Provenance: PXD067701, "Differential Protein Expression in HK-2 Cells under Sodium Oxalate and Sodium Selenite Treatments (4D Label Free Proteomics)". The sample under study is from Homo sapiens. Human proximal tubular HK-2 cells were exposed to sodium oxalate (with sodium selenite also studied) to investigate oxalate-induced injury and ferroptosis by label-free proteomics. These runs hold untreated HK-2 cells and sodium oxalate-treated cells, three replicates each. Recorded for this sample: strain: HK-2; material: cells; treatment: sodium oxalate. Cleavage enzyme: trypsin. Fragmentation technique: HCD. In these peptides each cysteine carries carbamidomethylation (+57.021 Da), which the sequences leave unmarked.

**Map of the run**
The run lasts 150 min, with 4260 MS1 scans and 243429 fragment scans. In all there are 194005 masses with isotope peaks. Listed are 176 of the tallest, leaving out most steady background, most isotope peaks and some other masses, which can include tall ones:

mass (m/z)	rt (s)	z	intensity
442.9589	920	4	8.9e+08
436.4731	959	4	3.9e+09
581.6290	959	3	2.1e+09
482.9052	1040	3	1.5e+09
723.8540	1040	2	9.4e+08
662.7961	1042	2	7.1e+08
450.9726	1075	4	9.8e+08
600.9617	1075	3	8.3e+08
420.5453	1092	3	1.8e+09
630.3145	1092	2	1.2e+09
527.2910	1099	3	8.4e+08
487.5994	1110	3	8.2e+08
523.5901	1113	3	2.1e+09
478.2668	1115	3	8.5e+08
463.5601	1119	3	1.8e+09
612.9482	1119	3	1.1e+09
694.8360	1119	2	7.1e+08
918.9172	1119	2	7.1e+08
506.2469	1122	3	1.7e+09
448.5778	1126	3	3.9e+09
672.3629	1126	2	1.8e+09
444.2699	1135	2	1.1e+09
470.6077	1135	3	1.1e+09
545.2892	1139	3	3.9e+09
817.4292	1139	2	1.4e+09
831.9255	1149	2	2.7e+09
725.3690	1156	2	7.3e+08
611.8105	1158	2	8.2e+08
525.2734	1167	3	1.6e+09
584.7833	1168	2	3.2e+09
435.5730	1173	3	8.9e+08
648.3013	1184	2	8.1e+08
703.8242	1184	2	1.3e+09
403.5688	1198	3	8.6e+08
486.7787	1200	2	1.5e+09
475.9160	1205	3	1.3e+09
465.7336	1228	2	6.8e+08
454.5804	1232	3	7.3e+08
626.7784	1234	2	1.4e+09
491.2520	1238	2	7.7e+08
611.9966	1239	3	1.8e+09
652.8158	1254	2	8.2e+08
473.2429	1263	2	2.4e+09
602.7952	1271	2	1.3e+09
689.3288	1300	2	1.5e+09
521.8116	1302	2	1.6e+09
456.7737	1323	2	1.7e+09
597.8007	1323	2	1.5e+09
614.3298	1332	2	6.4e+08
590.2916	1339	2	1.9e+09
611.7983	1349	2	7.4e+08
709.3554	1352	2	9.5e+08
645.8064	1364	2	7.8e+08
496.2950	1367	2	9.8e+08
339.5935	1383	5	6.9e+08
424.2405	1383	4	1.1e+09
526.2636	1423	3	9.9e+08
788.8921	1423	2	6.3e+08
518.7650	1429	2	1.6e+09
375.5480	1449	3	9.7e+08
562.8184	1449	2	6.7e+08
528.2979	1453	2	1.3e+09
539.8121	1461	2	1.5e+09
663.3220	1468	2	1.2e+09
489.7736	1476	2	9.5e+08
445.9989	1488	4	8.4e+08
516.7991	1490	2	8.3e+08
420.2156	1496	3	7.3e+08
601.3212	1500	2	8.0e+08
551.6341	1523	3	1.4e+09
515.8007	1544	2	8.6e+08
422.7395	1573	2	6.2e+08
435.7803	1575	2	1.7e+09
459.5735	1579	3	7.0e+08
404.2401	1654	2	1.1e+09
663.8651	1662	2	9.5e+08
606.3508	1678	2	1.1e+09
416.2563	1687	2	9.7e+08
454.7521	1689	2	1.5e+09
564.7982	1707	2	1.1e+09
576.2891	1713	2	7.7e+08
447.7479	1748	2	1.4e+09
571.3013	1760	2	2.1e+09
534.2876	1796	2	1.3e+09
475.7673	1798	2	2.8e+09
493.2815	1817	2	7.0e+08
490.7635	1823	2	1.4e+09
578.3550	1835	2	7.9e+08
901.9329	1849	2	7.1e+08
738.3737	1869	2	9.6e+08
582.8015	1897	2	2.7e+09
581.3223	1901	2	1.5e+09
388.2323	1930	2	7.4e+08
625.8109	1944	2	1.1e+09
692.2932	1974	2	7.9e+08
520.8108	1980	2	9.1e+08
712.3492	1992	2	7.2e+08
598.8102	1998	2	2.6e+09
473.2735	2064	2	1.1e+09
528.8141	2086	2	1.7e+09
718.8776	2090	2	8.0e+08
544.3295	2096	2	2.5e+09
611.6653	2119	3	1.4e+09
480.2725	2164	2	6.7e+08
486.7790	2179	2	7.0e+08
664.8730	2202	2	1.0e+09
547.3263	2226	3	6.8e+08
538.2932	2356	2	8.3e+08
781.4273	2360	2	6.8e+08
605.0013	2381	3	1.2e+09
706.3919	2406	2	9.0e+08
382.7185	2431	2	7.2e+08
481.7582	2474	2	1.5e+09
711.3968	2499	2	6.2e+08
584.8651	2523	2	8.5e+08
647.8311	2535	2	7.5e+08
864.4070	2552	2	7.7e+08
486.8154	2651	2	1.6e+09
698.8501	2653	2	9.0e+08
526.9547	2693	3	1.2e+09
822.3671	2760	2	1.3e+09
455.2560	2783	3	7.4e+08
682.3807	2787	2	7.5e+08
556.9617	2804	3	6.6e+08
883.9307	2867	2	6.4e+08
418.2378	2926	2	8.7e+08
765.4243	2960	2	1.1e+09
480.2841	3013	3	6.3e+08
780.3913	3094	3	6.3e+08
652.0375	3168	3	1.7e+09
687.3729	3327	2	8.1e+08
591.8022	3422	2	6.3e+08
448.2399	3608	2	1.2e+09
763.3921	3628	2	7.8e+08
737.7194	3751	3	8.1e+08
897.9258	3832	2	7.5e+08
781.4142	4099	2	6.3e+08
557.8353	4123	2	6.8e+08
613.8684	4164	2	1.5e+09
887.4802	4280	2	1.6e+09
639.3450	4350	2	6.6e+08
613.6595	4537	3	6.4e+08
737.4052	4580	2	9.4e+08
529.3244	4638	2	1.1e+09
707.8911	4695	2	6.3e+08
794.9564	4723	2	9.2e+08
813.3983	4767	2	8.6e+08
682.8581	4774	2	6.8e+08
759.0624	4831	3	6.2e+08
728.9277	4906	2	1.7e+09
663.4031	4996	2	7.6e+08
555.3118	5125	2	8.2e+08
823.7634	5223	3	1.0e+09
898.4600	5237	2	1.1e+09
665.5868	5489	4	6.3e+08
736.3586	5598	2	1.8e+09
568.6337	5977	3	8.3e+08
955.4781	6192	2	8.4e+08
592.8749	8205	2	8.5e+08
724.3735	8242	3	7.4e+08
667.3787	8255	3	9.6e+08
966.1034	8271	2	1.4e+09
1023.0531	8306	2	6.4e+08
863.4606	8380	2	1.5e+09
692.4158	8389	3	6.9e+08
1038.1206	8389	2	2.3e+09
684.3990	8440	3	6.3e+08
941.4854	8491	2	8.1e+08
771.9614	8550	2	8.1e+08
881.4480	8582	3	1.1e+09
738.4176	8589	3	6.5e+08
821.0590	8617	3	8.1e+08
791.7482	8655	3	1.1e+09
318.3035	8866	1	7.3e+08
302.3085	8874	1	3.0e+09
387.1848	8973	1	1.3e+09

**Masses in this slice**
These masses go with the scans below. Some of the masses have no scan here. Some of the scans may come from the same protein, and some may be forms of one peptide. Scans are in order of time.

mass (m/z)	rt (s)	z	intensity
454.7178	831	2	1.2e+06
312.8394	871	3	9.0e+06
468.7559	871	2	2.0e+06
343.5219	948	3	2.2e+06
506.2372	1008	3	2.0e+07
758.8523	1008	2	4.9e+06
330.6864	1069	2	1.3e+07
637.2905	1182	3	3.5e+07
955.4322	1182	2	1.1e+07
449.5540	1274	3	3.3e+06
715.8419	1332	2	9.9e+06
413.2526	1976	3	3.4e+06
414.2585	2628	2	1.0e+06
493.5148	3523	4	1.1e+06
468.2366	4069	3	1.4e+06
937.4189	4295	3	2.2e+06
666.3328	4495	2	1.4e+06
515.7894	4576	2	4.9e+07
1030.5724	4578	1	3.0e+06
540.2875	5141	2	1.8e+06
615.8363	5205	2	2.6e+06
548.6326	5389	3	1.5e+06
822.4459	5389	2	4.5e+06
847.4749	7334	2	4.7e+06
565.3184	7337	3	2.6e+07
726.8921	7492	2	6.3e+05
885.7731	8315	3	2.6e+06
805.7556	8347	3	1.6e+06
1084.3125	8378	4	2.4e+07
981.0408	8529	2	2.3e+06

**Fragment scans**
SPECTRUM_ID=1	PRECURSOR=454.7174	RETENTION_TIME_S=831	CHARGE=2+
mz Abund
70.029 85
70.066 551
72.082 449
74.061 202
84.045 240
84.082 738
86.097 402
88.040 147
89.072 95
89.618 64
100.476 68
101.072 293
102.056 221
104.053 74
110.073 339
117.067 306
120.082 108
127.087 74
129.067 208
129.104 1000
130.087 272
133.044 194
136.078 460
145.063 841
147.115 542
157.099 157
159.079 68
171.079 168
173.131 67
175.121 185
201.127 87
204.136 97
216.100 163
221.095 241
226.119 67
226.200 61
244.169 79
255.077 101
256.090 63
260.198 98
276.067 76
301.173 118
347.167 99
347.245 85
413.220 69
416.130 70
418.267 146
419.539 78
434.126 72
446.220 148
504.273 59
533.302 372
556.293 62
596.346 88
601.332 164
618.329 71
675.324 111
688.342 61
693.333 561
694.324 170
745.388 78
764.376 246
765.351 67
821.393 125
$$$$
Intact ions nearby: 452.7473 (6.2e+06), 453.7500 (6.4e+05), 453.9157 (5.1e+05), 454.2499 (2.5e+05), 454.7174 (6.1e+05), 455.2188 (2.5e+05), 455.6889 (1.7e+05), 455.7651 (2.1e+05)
What each peak is: 147.115 [y1 +K], 260.198 [y2 +I], 418.267 [y4 +AS], 533.302 [y5 +D], 693.333 [y6 +C], 347.167 [y6++], 764.376 [y7 +A], 821.393 [y8 +G], 145.063 [b2 +SG], 216.100 [b3 +A], 129.104 [y1-H2O], 130.087 [y1-NH3], 201.127 [y4-NH3++], 675.324 [y6-H2O], 117.067 [a2], 84.082 [K-NH3 immonium], 86.097 [L/I immonium], 88.040 [D immonium], 133.044 [C(cam) immonium]
First choice: SGACDASIK - confident, 99%
Source protein: Guanine nucleotide-binding protein G(I)/G(S)/G(T) subunit beta-2 (GNB2, P62879)

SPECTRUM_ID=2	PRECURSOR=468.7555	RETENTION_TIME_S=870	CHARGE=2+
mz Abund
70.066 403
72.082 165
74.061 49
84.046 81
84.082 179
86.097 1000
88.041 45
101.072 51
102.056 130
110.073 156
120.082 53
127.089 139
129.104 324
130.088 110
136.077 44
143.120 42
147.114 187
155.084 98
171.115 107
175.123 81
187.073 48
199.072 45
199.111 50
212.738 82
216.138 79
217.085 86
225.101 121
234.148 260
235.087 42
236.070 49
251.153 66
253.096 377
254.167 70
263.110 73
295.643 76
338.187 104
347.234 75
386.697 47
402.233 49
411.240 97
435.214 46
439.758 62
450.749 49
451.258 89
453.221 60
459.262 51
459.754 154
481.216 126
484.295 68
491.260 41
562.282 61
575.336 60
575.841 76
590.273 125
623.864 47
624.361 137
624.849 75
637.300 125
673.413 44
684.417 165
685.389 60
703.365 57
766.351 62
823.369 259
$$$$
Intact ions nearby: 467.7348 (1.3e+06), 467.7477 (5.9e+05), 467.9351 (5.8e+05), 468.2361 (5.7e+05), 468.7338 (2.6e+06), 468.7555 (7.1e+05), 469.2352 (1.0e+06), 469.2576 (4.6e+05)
What each peak is: 147.114 [y1 +K], 234.148 [y2 +S], 347.234 [y3 +L], 484.295 [y4 +H], 684.417 [y6 +SL], 411.240 [y7++ +H], 253.096 [b2 +DH], 453.221 [b4 +SL], 590.273 [b5 +H], 295.643 [b5++], 703.365 [b6 +L], 129.104 [y1-H2O], 130.088 [y1-NH3], 216.138 [y2-H2O], 402.233 [y7-H2O++], 235.087 [b2-H2O], 386.697 [b7-H2O++], 88.041 [a1], 225.101 [a2], 562.282 [a5], 459.754 [precursor-H2O++], 251.153 [int LH], 338.187 [int HSL], 84.082 [K-NH3 immonium], 86.097 [L/I immonium], 110.073 [H immonium]
First choice: DHSLHLSK - confident, 99%
Source protein: Peroxiredoxin-4 (PRDX4, Q13162)

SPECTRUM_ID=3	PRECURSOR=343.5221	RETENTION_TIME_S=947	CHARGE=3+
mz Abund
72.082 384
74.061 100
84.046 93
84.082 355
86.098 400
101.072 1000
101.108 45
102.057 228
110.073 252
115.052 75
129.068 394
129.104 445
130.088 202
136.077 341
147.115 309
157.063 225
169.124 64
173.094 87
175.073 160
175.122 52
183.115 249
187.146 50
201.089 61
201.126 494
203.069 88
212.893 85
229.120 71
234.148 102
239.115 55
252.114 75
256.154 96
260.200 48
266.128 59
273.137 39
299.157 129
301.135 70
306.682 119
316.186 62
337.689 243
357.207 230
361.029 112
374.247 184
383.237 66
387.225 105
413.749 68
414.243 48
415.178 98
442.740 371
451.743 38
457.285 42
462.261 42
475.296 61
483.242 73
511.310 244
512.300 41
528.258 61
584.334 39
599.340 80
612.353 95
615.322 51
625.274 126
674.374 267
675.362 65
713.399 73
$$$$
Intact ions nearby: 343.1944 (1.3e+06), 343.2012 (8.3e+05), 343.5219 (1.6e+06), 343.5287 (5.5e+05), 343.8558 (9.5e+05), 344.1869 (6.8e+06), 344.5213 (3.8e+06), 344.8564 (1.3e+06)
What each peak is: 147.115 [y1 +K], 74.061 [y1++], 234.148 [y2 +S], 475.296 [y4 +QI], 612.353 [y5 +H], 306.682 [y5++], 713.399 [y6 +T], 357.207 [y6++], 413.749 [y7++ +L], 203.069 [b2 +SD], 129.104 [y1-H2O], 130.088 [y1-NH3], 457.285 [y4-H2O], 462.261 [y8-H2O++], 175.073 [a2], 84.046 [Q-NH3 immonium], 84.082 [K-NH3 immonium], 86.098 [L/I immonium], 101.072 [Q immonium], 101.108 [K immonium], 110.073 [H immonium]
First choice: SDLTHQISK - confident, 99%
Source protein: Peroxiredoxin-4 (PRDX4, Q13162)

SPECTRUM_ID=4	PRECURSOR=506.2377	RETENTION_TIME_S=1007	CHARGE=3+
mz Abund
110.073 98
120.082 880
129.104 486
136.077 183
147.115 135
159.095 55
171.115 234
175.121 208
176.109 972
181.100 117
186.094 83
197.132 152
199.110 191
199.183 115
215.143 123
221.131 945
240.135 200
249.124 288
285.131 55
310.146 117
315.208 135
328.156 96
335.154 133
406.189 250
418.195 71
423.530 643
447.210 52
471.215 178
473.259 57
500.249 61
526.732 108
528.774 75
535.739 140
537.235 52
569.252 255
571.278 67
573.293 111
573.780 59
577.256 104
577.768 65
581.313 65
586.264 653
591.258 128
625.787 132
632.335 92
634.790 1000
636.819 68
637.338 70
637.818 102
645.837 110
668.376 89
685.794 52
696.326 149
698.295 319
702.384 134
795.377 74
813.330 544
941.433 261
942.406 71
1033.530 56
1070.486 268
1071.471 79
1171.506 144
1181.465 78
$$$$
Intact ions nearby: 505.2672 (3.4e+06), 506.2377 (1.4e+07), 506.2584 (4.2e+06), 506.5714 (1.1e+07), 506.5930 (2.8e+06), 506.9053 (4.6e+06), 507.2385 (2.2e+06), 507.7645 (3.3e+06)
What each peak is: 175.121 [y1 +R], 335.154 [y2 +C], 406.189 [y3 +A], 569.252 [y4 +Y], 285.131 [y4++], 698.295 [y5 +E], 813.330 [y6 +D], 941.433 [y7 +K], 471.215 [y7++], 1070.486 [y8 +E], 535.739 [y8++], 1171.506 [y9 +T], 586.264 [y9++], 634.790 [y10++ +P], 423.530 [y10+++], 249.124 [b2 +FT], 526.732 [y8-H2O++], 577.256 [y9-H2O++], 625.787 [y10-H2O++], 221.131 [a2], 171.115 [int TP-CO], 181.100 [int TP-H2O], 199.110 [int TP], 328.156 [int PTE], 571.278 [int PTEKD], 120.082 [F immonium], 136.077 [Y immonium]
First choice: FTPTEKDEYACR - confident, 99%
Source protein: Beta-2-microglobulin (B2M, P61769)

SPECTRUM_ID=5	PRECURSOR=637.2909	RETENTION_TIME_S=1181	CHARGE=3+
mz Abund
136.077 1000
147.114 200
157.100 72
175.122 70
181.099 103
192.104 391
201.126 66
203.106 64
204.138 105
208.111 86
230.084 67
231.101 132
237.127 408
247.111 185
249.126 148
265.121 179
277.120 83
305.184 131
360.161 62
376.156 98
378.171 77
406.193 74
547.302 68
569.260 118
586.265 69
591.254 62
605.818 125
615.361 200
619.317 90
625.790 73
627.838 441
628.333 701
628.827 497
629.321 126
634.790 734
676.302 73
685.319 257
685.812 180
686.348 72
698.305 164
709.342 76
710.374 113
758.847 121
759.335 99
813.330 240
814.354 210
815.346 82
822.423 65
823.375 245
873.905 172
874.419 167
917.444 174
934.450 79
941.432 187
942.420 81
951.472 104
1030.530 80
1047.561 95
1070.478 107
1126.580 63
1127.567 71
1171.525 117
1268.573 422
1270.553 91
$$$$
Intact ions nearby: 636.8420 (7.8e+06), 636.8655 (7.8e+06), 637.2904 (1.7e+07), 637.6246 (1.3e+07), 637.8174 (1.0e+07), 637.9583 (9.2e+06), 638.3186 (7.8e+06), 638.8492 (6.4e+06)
Compared with scan 4, this peptide measures about 393.16 Da heavier. Recurring here: scan 4's y4, y5, y6, y7, y8, y9, y9++ and y10++.
What each peak is: 175.122 [y1 +R], 406.193 [y3 +AC], 569.260 [y4 +Y], 698.305 [y5 +E], 813.330 [y6 +D], 941.432 [y7 +K], 1070.478 [y8 +E], 1171.525 [y9 +T], 586.265 [y9++], 1268.573 [y10 +P], 634.790 [y10++], 685.319 [y11++ +T], 758.847 [y12++ +F], 823.375 [y13++ +E], 873.905 [y14++ +T], 265.121 [b2 +YT], 625.790 [y10-H2O++], 676.302 [y11-H2O++], 247.111 [b2-H2O], 376.156 [b3-H2O], 237.127 [a2], 203.106 [int TE-CO], 231.101 [int TE], 249.126 [int FT], 360.161 [int TEF-H2O], 378.171 [int TEF], 136.077 [Y immonium]
First choice: YTEFTPTEKDEYACR - confident, 99%
Source protein: Beta-2-microglobulin (B2M, P61769)

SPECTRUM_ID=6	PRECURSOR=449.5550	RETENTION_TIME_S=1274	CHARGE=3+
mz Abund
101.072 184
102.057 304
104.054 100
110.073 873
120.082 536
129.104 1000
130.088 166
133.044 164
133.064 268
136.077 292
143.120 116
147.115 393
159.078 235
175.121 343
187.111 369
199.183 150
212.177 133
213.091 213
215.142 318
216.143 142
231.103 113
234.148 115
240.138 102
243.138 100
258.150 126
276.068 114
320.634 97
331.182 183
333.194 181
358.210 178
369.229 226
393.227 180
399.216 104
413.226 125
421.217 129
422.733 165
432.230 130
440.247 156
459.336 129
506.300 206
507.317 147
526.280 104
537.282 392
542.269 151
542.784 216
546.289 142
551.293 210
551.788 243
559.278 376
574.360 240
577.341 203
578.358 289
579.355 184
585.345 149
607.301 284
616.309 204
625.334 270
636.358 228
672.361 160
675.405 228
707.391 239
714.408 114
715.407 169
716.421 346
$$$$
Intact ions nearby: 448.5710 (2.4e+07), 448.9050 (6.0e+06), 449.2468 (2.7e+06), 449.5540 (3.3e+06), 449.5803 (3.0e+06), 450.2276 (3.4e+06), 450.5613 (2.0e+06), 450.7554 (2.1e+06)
What each peak is: 175.121 [y1 +R], 333.194 [y3 +AS], 537.282 [y5 +GF], 636.358 [y6 +V], 707.391 [y7 +A], 422.733 [y8++ +H], 616.309 [y11++ +CLN], 276.068 [b2 +DC], 320.634 [b5++ +LNH], 607.301 [y11-H2O++], 110.073 [H immonium], 120.082 [F immonium], 133.044 [C(cam) immonium]
First choice: DCLNHAVGFASR - confident, 99%
Source protein: Exportin-T (XPOT, O43592)

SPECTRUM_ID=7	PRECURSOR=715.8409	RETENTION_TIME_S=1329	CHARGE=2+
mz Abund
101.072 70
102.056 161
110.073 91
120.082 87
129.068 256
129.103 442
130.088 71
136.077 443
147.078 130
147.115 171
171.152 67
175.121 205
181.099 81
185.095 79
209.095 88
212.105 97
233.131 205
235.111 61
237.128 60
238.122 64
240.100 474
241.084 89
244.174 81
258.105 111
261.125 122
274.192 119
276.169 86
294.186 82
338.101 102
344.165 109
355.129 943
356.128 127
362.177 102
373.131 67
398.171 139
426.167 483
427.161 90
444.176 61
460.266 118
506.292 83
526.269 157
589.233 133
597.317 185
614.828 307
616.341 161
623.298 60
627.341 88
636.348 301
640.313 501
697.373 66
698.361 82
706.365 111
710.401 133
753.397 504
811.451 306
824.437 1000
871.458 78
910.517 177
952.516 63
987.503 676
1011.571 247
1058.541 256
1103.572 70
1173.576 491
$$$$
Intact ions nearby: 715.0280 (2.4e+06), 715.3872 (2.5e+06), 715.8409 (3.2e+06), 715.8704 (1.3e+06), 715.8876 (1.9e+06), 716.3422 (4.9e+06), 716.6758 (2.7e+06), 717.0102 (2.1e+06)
What each peak is: 175.121 [y1 +R], 276.169 [y2 +T], 526.269 [y4 +SY], 640.313 [y5 +N], 753.397 [y6 +I], 824.437 [y7 +A], 987.503 [y8 +Y], 1058.541 [y9 +A], 1173.576 [y10 +D], 444.176 [b4], 240.100 [b2-H2O], 241.084 [b2-NH3], 355.129 [b3-H2O], 426.167 [b4-H2O], 589.233 [b5-H2O], 102.056 [a1], 235.111 [int AY], 101.072 [Q immonium], 136.077 [Y immonium]
First choice: EQDAYAINSYTR - confident, 99%
Source protein: Acetyl-CoA acetyltransferase, mitochondrial (ACAT1, P24752)

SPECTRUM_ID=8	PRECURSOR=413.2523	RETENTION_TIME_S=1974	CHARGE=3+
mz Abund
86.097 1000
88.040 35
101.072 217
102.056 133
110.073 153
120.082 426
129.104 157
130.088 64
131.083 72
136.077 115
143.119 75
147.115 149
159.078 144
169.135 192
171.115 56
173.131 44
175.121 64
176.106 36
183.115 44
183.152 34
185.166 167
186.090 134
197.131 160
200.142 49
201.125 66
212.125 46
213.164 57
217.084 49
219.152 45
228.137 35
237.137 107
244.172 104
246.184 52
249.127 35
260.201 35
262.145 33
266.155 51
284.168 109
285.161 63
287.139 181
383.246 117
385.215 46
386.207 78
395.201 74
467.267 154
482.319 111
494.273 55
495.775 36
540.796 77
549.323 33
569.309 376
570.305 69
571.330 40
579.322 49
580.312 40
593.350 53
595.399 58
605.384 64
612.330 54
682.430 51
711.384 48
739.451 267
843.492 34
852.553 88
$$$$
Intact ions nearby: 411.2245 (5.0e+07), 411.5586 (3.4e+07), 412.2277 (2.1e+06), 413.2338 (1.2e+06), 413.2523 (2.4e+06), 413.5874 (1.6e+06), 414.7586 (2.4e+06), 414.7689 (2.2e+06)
What each peak is: 147.115 [y1 +K], 246.184 [y2 +V], 383.246 [y3 +H], 482.319 [y4 +V], 595.399 [y5 +L], 682.430 [y6 +S], 739.451 [y7 +G], 852.553 [y8 +L], 159.078 [b2 +TG], 287.139 [b3 +Q], 386.207 [b4 +V], 129.104 [y1-H2O], 130.088 [y1-NH3], 131.083 [a2], 285.161 [int GQV], 86.097 [L/I immonium], 101.072 [Q immonium], 110.073 [H immonium]
First choice: TGQVLGSLVHVK - confident, 99%
Source protein: Cocaine esterase (CES2, O00748)

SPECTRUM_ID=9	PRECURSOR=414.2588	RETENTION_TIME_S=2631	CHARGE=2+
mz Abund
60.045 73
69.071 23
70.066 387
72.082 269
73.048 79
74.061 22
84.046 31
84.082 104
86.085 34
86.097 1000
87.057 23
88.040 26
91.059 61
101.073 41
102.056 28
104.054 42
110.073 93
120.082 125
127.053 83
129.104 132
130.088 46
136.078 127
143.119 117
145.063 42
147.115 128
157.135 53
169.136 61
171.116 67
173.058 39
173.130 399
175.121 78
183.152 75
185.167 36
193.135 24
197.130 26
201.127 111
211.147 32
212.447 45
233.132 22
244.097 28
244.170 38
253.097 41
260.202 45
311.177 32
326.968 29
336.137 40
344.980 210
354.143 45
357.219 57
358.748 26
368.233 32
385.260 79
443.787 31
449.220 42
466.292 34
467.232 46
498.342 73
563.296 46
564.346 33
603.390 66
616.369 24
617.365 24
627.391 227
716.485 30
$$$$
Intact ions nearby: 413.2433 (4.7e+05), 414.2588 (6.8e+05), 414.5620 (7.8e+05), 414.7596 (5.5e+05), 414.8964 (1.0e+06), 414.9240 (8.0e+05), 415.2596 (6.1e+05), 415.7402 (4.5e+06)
What each peak is: 175.121 [y1 +R], 385.260 [y3 +PL], 498.342 [y4 +I], 627.391 [y5 +E], 201.127 [b2 +SI], 368.233 [y3-NH3], 60.045 [a1], 173.130 [a2], 183.152 [int IP-CO], 211.147 [int IP], 70.066 [P immonium], 84.046 [E-H2O immonium], 86.097 [L/I immonium], 102.056 [E immonium]
First choice: SIEIPLR - doubtful, 25%; else other - leaning, 75%
Source protein: RNA polymerase-associated protein CTR9 homolog (CTR9, Q6PD62), if the peptide is right

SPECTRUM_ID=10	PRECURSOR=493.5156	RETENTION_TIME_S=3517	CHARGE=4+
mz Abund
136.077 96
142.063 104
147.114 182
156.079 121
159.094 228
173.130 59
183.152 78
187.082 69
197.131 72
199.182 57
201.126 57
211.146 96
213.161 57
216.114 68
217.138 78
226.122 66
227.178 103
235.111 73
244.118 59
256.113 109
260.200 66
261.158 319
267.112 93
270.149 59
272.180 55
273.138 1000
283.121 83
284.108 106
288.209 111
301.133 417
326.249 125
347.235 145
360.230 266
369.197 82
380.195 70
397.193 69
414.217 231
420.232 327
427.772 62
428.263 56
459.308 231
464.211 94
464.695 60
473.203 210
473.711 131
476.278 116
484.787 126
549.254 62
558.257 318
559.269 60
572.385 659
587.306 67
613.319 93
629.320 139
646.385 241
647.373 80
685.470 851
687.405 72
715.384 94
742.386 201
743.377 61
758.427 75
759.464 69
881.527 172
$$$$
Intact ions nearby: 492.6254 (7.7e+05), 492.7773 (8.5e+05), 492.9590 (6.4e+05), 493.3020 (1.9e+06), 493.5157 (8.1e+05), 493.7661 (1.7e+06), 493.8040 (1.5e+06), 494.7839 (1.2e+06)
What each peak is: 147.114 [y1 +K], 260.200 [y2 +L], 347.235 [y3 +S], 646.385 [y6 +GEI], 759.464 [y7 +L], 267.112 [b2 +EH], 473.203 [b7++], 558.257 [b9++ +IG], 464.695 [b7-NH3++], 549.254 [b9-H2O++]
First choice: EHHEHFQIGPLGEISLK - fairly confident, 90%
Source protein: Protocadherin Fat 1 (FAT1, Q14517)

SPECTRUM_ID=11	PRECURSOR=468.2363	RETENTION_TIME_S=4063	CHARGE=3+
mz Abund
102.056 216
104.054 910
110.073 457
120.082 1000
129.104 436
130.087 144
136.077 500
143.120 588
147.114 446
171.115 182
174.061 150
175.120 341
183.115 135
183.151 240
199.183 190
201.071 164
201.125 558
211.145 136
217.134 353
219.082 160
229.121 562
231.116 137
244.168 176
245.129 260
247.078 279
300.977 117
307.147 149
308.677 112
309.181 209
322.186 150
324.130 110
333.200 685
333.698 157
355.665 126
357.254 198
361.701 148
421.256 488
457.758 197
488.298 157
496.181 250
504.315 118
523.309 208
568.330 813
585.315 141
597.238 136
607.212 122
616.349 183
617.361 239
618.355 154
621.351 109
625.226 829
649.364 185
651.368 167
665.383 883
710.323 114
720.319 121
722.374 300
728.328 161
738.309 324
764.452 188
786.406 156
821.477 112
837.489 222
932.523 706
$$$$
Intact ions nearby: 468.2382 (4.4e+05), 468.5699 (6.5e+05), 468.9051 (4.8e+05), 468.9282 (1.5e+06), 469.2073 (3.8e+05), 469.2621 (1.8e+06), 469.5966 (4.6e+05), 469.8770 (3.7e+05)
What each peak is: 175.120 [y1 +R], 322.186 [y2 +F], 421.256 [y3 +V], 568.330 [y4 +F], 665.383 [y5 +P], 333.200 [y5++], 324.130 [b3 +ADH], 496.181 [b5 +GD], 625.226 [b6 +E], 738.309 [b7 +L], 607.212 [b6-H2O], 102.056 [E immonium], 110.073 [H immonium], 120.082 [F immonium]
First choice: ADHGDELPFVFR - confident, 99%
Source protein: Cocaine esterase (CES2, O00748)

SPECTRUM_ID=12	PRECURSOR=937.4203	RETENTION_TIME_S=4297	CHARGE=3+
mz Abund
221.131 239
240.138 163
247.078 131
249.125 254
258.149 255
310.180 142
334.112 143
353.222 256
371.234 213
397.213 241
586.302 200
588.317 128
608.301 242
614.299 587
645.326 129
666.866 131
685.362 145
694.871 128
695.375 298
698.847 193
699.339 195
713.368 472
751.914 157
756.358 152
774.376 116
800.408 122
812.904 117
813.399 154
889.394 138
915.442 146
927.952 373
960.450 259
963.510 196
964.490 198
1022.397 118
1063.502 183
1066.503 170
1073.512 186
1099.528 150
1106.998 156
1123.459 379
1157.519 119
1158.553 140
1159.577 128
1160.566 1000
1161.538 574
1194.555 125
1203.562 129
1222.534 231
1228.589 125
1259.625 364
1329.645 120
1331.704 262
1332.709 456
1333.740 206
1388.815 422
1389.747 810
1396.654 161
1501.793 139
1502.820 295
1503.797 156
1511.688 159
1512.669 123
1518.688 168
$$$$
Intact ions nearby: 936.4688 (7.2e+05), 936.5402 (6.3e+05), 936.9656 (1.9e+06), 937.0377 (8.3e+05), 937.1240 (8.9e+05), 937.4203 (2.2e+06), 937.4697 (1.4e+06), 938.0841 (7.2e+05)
What each peak is: 1066.503 [y10], 1203.562 [y11 +H], 1518.688 [y14 +SDL], 1106.998 [y20++], 1157.519 [y21++ +T], 247.078 [b2 +MD], 334.112 [b3 +S]
First choice: MDSYTSYCNAVSDLHSASEIDMSVK - fairly confident, 90%
Source protein: Sodium-dependent phosphate transporter 1 (SLC20A1, Q8WUM9)

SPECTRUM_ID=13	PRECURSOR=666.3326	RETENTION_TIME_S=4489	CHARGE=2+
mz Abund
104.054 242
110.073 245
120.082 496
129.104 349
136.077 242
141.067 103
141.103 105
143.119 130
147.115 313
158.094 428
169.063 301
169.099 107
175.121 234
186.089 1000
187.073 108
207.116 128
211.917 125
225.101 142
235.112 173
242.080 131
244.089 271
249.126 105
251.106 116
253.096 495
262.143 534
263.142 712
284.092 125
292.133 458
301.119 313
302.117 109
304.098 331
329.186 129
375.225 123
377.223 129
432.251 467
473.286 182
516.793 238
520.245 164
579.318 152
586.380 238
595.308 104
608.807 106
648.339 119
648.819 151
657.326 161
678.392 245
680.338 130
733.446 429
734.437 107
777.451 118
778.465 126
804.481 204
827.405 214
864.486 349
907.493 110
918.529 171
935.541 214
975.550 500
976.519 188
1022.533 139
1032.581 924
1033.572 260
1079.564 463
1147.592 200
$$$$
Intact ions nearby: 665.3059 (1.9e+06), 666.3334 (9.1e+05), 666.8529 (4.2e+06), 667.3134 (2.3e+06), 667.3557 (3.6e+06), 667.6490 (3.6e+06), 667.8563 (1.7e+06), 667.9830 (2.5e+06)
What each peak is: 175.121 [y1 +R], 778.465 [y6], 907.493 [y7 +E], 1022.533 [y8 +D], 1079.564 [y9 +G], 608.807 [y10++ +H], 253.096 [b2 +DH], 158.094 [y1-NH3], 648.339 [y5-NH3], 225.101 [a2], 657.326 [precursor-H2O++], 110.073 [H immonium], 120.082 [F immonium]
First choice: DHGDELPFVFR - confident, 99%
Source protein: Cocaine esterase (CES2, O00748)

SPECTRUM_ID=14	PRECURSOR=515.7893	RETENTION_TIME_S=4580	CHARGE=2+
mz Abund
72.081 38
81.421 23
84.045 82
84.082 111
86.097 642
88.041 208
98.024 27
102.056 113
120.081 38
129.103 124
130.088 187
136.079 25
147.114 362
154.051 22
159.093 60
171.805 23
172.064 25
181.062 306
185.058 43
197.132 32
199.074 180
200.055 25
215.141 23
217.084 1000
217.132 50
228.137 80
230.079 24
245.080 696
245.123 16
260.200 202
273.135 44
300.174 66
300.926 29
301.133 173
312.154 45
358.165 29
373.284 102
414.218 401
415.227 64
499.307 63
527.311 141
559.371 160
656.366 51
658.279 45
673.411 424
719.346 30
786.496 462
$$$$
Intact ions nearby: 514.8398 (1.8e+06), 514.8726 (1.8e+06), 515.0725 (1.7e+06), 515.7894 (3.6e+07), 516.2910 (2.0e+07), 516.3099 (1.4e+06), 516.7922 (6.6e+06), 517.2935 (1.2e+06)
What each peak is: 147.114 [y1 +K], 260.200 [y2 +I], 373.284 [y3 +L], 673.411 [y5 +YH], 786.496 [y6 +L], 245.080 [b2 +ED], 358.165 [b3 +L], 129.103 [y1-H2O], 130.088 [y1-NH3], 102.056 [a1], 217.084 [a2], 273.135 [int YH-CO], 301.133 [int YH], 414.218 [int LYH], 84.045 [E-H2O immonium], 84.082 [K-NH3 immonium], 86.097 [L/I immonium], 88.041 [D immonium], 136.079 [Y immonium]
First choice: EDLYHLIK - fairly confident, 95%
Source protein: Small ribosomal subunit protein uS15 (RPS13, P62277)

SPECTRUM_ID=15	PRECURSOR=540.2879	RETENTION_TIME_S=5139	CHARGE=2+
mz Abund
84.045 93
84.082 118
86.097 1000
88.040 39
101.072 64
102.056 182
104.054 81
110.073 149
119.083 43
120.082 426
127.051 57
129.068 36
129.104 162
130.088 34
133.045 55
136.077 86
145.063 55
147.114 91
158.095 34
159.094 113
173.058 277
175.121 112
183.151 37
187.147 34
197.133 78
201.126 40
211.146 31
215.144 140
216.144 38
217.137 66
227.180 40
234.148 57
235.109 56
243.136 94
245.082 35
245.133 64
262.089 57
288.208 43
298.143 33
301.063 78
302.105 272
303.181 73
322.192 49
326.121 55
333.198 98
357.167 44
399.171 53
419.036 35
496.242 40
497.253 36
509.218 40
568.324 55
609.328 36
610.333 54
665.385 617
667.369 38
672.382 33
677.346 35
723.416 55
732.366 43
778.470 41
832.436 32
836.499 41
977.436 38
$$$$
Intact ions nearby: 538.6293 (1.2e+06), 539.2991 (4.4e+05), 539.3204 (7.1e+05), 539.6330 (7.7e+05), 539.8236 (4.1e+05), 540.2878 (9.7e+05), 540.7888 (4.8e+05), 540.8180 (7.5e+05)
Compared with scan 11, the neutral mass is about 323.13 Da lighter. Shared peaks include that scan's y1, y2, y4, y5 and y5++. Moved by the same mass: that scan's b5 to 173.058 (b2 here), b6 to 302.105 (b3 here).
What each peak is: 175.121 [y1 +R], 322.192 [y2 +F], 568.324 [y4 +FV], 665.385 [y5 +P], 333.198 [y5++], 778.470 [y6 +L], 173.058 [b2 +GD], 302.105 [b3 +E], 158.095 [y1-NH3], 145.063 [a2], 183.151 [int LP-CO], 211.146 [int LP], 217.137 [int PF-CO], 243.136 [int EL], 245.082 [int DE], 245.133 [int PF], 84.045 [E-H2O immonium], 86.097 [L/I immonium], 88.040 [D immonium], 102.056 [E immonium], 120.082 [F immonium]
First choice: GDELPFVFR - confident, 99%
Source protein: Cocaine esterase (CES2, O00748)

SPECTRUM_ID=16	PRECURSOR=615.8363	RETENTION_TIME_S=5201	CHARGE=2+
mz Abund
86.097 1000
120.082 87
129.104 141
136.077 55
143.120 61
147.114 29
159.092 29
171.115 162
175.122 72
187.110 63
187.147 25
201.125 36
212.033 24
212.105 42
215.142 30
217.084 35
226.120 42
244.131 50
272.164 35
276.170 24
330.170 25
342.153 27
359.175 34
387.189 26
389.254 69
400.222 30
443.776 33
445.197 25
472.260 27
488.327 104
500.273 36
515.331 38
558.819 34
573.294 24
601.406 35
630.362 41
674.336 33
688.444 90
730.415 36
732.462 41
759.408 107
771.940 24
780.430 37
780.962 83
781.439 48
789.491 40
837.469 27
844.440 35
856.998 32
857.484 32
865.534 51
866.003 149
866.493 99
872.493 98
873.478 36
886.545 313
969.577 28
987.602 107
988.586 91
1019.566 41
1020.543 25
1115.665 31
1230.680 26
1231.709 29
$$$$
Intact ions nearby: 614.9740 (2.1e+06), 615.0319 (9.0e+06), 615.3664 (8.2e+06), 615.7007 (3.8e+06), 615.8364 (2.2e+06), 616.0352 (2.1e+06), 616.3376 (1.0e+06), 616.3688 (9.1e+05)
What each peak is: 175.122 [y1 +R], 515.331 [y4 +ILN], 630.362 [y5 +D], 759.408 [y6 +E], 872.493 [y7 +I], 1019.566 [y8 +F], 212.105 [b2 +NP], 359.175 [b3 +F], 472.260 [b4 +I], 86.097 [L/I immonium], 120.082 [F immonium]
First choice: NPFIEDILNR - fairly confident, 90%
Source protein: Exportin-T (XPOT, O43592)

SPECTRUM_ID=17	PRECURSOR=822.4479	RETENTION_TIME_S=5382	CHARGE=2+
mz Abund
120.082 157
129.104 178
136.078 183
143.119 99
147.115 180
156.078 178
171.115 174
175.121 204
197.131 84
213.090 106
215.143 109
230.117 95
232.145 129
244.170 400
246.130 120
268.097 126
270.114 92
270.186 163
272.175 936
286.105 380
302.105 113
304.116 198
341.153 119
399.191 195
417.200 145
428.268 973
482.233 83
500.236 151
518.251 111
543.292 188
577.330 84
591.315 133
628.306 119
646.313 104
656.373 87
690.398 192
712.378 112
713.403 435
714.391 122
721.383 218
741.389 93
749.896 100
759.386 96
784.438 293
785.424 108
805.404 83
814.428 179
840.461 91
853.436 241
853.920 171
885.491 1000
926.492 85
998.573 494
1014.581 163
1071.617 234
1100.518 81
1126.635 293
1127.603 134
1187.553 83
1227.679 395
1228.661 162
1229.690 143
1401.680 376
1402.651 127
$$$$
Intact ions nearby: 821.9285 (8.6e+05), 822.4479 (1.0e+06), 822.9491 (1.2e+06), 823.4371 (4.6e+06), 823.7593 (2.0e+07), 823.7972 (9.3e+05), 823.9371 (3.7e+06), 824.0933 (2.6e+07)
What each peak is: 175.121 [y1 +R], 232.145 [y2 +G], 428.268 [y4 +PV], 543.292 [y5 +D], 656.373 [y6 +L], 713.403 [y7 +G], 784.438 [y8 +A], 885.491 [y9 +T], 998.573 [y10 +I], 1126.635 [y11 +Q], 1227.679 [y12 +T], 304.116 [b3 +DST], 417.200 [b4 +L], 518.251 [b5 +T], 646.313 [b6 +Q], 759.386 [b7 +I], 286.105 [b3-H2O], 399.191 [b4-H2O], 500.236 [b5-H2O], 628.306 [b6-H2O], 741.389 [b7-H2O], 143.119 [int GL-CO], 171.115 [int GL], 197.131 [int PV], 213.090 [int DP], 215.143 [int TL], 230.117 [int TQ]
First choice: DSTLTQITAGLDPVGR - confident, 99%
Source protein: Guanine nucleotide-binding protein G(I)/G(S)/G(T) subunit beta-2 (GNB2, P62879)

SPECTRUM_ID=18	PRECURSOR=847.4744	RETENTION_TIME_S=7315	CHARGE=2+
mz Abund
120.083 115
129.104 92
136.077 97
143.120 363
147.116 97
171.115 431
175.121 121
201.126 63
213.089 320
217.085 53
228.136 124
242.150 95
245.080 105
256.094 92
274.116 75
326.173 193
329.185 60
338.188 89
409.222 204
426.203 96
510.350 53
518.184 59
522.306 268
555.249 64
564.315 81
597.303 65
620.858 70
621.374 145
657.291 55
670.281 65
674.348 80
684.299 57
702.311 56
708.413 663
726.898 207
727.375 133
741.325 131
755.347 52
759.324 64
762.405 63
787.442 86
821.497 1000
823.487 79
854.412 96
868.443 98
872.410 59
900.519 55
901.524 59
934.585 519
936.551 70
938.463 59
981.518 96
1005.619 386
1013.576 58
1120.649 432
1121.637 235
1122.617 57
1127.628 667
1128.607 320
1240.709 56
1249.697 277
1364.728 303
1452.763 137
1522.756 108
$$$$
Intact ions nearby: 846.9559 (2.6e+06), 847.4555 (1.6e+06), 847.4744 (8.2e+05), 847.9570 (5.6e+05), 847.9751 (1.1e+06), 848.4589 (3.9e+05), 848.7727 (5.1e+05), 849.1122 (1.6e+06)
What each peak is: 147.116 [y1 +K], 510.350 [y4 +HLI], 901.524 [y7 +DLY], 1127.628 [y9 +PE], 564.315 [y9++], 1240.709 [y10 +L], 620.858 [y10++], 726.898 [y12++ +PD], 171.115 [b2 +GL], 242.150 [b3 +A], 129.104 [y1-H2O], 143.120 [a2], 326.173 [int PDL], 755.347 [int PEDLYH], 136.077 [Y immonium]
First choice: GLAPDLPEDLYHLIK - fairly confident, 90%
Source protein: Small ribosomal subunit protein uS15 (RPS13, P62277)
Probably mixed in: GLGTDEDAIISVLAYR, 2+, precursor 846.96. Ions: 175.121 [y1], 228.136 [b3], 329.185 [b4], 338.188 [y2], 409.222 [y3], 522.306 [y4], 708.413 [y6], 759.324 [b8], 821.497 [y7], 872.410 [b9], 934.585 [y8], 1005.619 [y9], 1120.649 [y10], 1249.697 [y11], 1364.728 [y12]

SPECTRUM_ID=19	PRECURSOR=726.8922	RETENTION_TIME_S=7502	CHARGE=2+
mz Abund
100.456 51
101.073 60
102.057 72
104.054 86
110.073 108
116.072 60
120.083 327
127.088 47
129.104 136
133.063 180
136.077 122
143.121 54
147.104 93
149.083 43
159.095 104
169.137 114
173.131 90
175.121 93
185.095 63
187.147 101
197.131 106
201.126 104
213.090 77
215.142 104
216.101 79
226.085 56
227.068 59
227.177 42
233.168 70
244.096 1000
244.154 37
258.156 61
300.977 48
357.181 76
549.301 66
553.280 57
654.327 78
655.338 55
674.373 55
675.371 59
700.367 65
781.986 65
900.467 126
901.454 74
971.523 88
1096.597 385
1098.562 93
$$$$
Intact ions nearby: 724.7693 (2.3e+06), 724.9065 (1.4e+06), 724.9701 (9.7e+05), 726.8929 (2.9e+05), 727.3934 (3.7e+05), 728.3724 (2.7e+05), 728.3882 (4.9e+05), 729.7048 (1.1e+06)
What each peak is: 553.280 [y4], 654.327 [y5 +T], 1096.597 [y9], 244.096 [b2 +DQ], 357.181 [b3 +I], 700.367 [b6 +PVF], 900.467 [b8 +VT], 129.104 [y1-H2O], 226.085 [b2-H2O], 227.068 [b2-NH3], 216.101 [a2], 197.131 [int PV], 101.073 [Q immonium], 104.054 [M immonium], 120.083 [F immonium]
First choice: DQIPVFVTMFQK - leaning, 80%; else other - doubtful, 20%
Source protein: Transmembrane glycoprotein NMB (GPNMB, Q14956), if the peptide is right

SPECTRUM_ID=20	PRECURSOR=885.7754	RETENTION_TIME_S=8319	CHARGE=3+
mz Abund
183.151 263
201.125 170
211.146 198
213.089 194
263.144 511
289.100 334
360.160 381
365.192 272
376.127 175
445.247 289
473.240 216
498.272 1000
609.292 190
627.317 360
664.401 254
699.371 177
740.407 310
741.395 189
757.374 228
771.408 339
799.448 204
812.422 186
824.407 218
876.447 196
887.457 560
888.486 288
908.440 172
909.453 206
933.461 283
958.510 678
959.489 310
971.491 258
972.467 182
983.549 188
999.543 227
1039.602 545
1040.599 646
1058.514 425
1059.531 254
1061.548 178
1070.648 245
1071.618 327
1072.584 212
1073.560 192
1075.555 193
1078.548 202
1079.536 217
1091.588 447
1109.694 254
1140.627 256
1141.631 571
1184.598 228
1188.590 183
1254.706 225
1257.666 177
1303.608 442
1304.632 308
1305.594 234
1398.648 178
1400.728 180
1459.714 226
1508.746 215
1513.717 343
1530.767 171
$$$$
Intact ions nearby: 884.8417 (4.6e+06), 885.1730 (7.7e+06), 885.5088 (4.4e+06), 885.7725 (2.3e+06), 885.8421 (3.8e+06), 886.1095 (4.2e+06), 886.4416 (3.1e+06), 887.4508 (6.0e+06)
What each peak is: 498.272 [y4], 627.317 [y5 +E], 740.407 [y6 +I], 887.457 [y7 +F], 958.510 [y8 +A], 1257.666 [y10 +WL], 1459.714 [y12 +SD], 1530.767 [y13 +A], 933.461 [y16++ +PTH], 289.100 [b2 +CQ], 376.127 [b3 +S], 1398.648 [b13], 609.292 [y5-H2O], 1513.717 [y13-NH3], 757.374 [y13-NH3++]
First choice: CQSMGLLPTHASDWLAFIEPPER - confident, 99%
Source protein: ER membrane protein complex subunit 4 (EMC4, Q5J8M3)

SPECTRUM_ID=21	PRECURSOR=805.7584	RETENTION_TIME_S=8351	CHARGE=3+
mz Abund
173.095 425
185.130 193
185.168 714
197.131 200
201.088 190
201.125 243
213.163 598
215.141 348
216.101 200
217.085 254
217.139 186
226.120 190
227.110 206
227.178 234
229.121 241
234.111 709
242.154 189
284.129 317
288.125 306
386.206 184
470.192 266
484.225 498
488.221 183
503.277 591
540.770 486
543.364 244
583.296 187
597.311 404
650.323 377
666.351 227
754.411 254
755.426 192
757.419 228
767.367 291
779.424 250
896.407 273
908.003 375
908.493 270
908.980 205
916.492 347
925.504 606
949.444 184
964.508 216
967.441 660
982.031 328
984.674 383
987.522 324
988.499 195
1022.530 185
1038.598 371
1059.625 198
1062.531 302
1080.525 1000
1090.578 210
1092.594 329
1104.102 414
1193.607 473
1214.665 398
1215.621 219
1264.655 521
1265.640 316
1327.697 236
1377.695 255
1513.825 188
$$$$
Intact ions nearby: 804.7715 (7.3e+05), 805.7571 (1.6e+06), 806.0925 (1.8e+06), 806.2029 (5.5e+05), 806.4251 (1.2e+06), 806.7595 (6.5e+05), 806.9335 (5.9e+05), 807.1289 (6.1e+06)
What each peak is: 503.277 [y4], 666.351 [y5 +Y], 779.424 [y6 +I], 916.492 [y7 +H], 987.522 [y8 +A], 1214.665 [y10 +NL], 1513.825 [y12 +WL], 757.419 [y12++], 964.508 [y16++], 201.088 [b2 +EA], 386.206 [y3-H2O], 284.129 [b3-H2O], 470.192 [b5-H2O], 1062.531 [b19-NH3++], 173.095 [a2]
First choice: EATADISDVWLNLAHIYVEQK - fairly confident, 90%
Source protein: RNA polymerase-associated protein CTR9 homolog (CTR9, Q6PD62)

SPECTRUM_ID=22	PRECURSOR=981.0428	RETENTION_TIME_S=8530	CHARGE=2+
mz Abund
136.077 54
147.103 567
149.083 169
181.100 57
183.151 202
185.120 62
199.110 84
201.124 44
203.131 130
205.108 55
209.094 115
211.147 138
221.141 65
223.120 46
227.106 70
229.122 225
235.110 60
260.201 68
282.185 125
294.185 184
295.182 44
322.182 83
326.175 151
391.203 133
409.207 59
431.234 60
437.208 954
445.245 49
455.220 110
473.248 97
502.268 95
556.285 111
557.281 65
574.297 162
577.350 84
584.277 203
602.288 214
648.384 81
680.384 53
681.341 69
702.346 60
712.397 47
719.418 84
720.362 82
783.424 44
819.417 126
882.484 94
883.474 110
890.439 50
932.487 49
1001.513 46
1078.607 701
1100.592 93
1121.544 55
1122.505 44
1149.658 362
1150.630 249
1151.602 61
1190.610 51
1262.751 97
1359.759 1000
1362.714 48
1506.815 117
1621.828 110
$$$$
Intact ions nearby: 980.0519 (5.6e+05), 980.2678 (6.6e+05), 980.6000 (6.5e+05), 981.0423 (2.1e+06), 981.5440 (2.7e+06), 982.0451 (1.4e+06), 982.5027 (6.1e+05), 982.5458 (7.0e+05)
What each peak is: 260.201 [y2 +LK], 577.350 [y5 +SMV], 648.384 [y6 +A], 719.418 [y7 +A], 882.484 [y8 +Y], 1078.607 [y10 +PV], 1149.658 [y11 +A], 1262.751 [y12 +I], 1359.759 [y13 +P], 680.384 [y13++], 227.106 [b2 +EP], 455.220 [b4 +ID], 602.288 [b5 +F], 883.474 [b8 +PIA], 209.094 [b2-H2O], 322.182 [b3-H2O], 437.208 [b4-H2O], 584.277 [b5-H2O], 681.341 [b6-H2O], 199.110 [a2], 183.151 [int PI-CO], 201.124 [int ID-CO], 211.147 [int PI], 229.122 [int ID], 235.110 [int YA], 282.185 [int PIA], 326.175 [int PID], 431.234 [int APVY], 473.248 [int PIDF], 502.268 [int PVYAA], 136.077 [Y immonium]
First choice: EPIDFPIAPVYAASMVLK - fairly confident, 90%
Source protein: Acetyl-CoA acetyltransferase, mitochondrial (ACAT1, P24752)

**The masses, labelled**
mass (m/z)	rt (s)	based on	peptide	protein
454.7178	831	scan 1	SGACDASIK	GNB2
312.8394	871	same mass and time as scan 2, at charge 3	DHSLHLSK	PRDX4
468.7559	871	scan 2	DHSLHLSK	PRDX4
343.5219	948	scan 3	SDLTHQISK	PRDX4
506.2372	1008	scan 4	FTPTEKDEYACR	B2M
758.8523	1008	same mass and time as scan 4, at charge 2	FTPTEKDEYACR	B2M
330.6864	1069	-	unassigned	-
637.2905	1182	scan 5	YTEFTPTEKDEYACR	B2M
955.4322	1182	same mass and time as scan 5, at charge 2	YTEFTPTEKDEYACR	B2M
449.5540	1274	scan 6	DCLNHAVGFASR	XPOT
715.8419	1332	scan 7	EQDAYAINSYTR	ACAT1
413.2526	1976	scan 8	TGQVLGSLVHVK	CES2
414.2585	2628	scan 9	SIEIPLR (only a guess)	CTR9, if the peptide is right
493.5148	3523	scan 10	EHHEHFQIGPLGEISLK	FAT1
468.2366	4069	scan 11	ADHGDELPFVFR	CES2
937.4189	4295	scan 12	MDSYTSYCNAVSDLHSASEIDMSVK	SLC20A1
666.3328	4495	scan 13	DHGDELPFVFR	CES2
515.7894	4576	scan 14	EDLYHLIK	RPS13
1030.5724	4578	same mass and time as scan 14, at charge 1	EDLYHLIK	RPS13
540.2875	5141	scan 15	GDELPFVFR	CES2
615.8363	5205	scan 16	NPFIEDILNR	XPOT
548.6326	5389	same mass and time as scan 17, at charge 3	DSTLTQITAGLDPVGR	GNB2
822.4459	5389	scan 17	DSTLTQITAGLDPVGR	GNB2
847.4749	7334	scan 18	GLAPDLPEDLYHLIK	RPS13
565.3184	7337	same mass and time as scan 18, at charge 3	GLAPDLPEDLYHLIK	RPS13
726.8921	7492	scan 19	DQIPVFVTMFQK (uncertain)	GPNMB, if the peptide is right
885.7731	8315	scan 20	CQSMGLLPTHASDWLAFIEPPER	EMC4
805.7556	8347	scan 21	EATADISDVWLNLAHIYVEQK	CTR9
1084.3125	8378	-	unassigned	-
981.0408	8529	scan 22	EPIDFPIAPVYAASMVLK	ACAT1

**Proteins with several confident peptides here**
- Scans 1 and 17: 2 peptides of Guanine nucleotide-binding protein G(I)/G(S)/G(T) subunit beta-2 (GNB2, P62879). These scans cover residues 27-42 and 201-209 of its 340 residues.
- Scans 2 and 3: 2 peptides of Peroxiredoxin-4 (PRDX4, Q13162). These scans cover residues 71-78 and 178-186 of its 271 residues.
- Scans 4 and 5: 2 peptides of Beta-2-microglobulin (B2M, P61769). These scans cover residues 87-101 of its 119 residues.
- Scans 6 and 16: 2 peptides of Exportin-T (XPOT, O43592). These scans cover residues 560-569 and 649-660 of its 962 residues.
- Scans 7 and 22: 2 peptides of Acetyl-CoA acetyltransferase, mitochondrial (ACAT1, P24752). These scans cover residues 210-221 and 321-338 of its 427 residues.
- Scans 8, 11, 13 and 15: 4 peptides of Cocaine esterase (CES2, O00748). These scans cover residues 38-49 and 455-466 of its 559 residues.
- Scans 14 and 18: 2 peptides of Small ribosomal subunit protein uS15 (RPS13, P62277). These scans cover residues 79-93 of its 151 residues.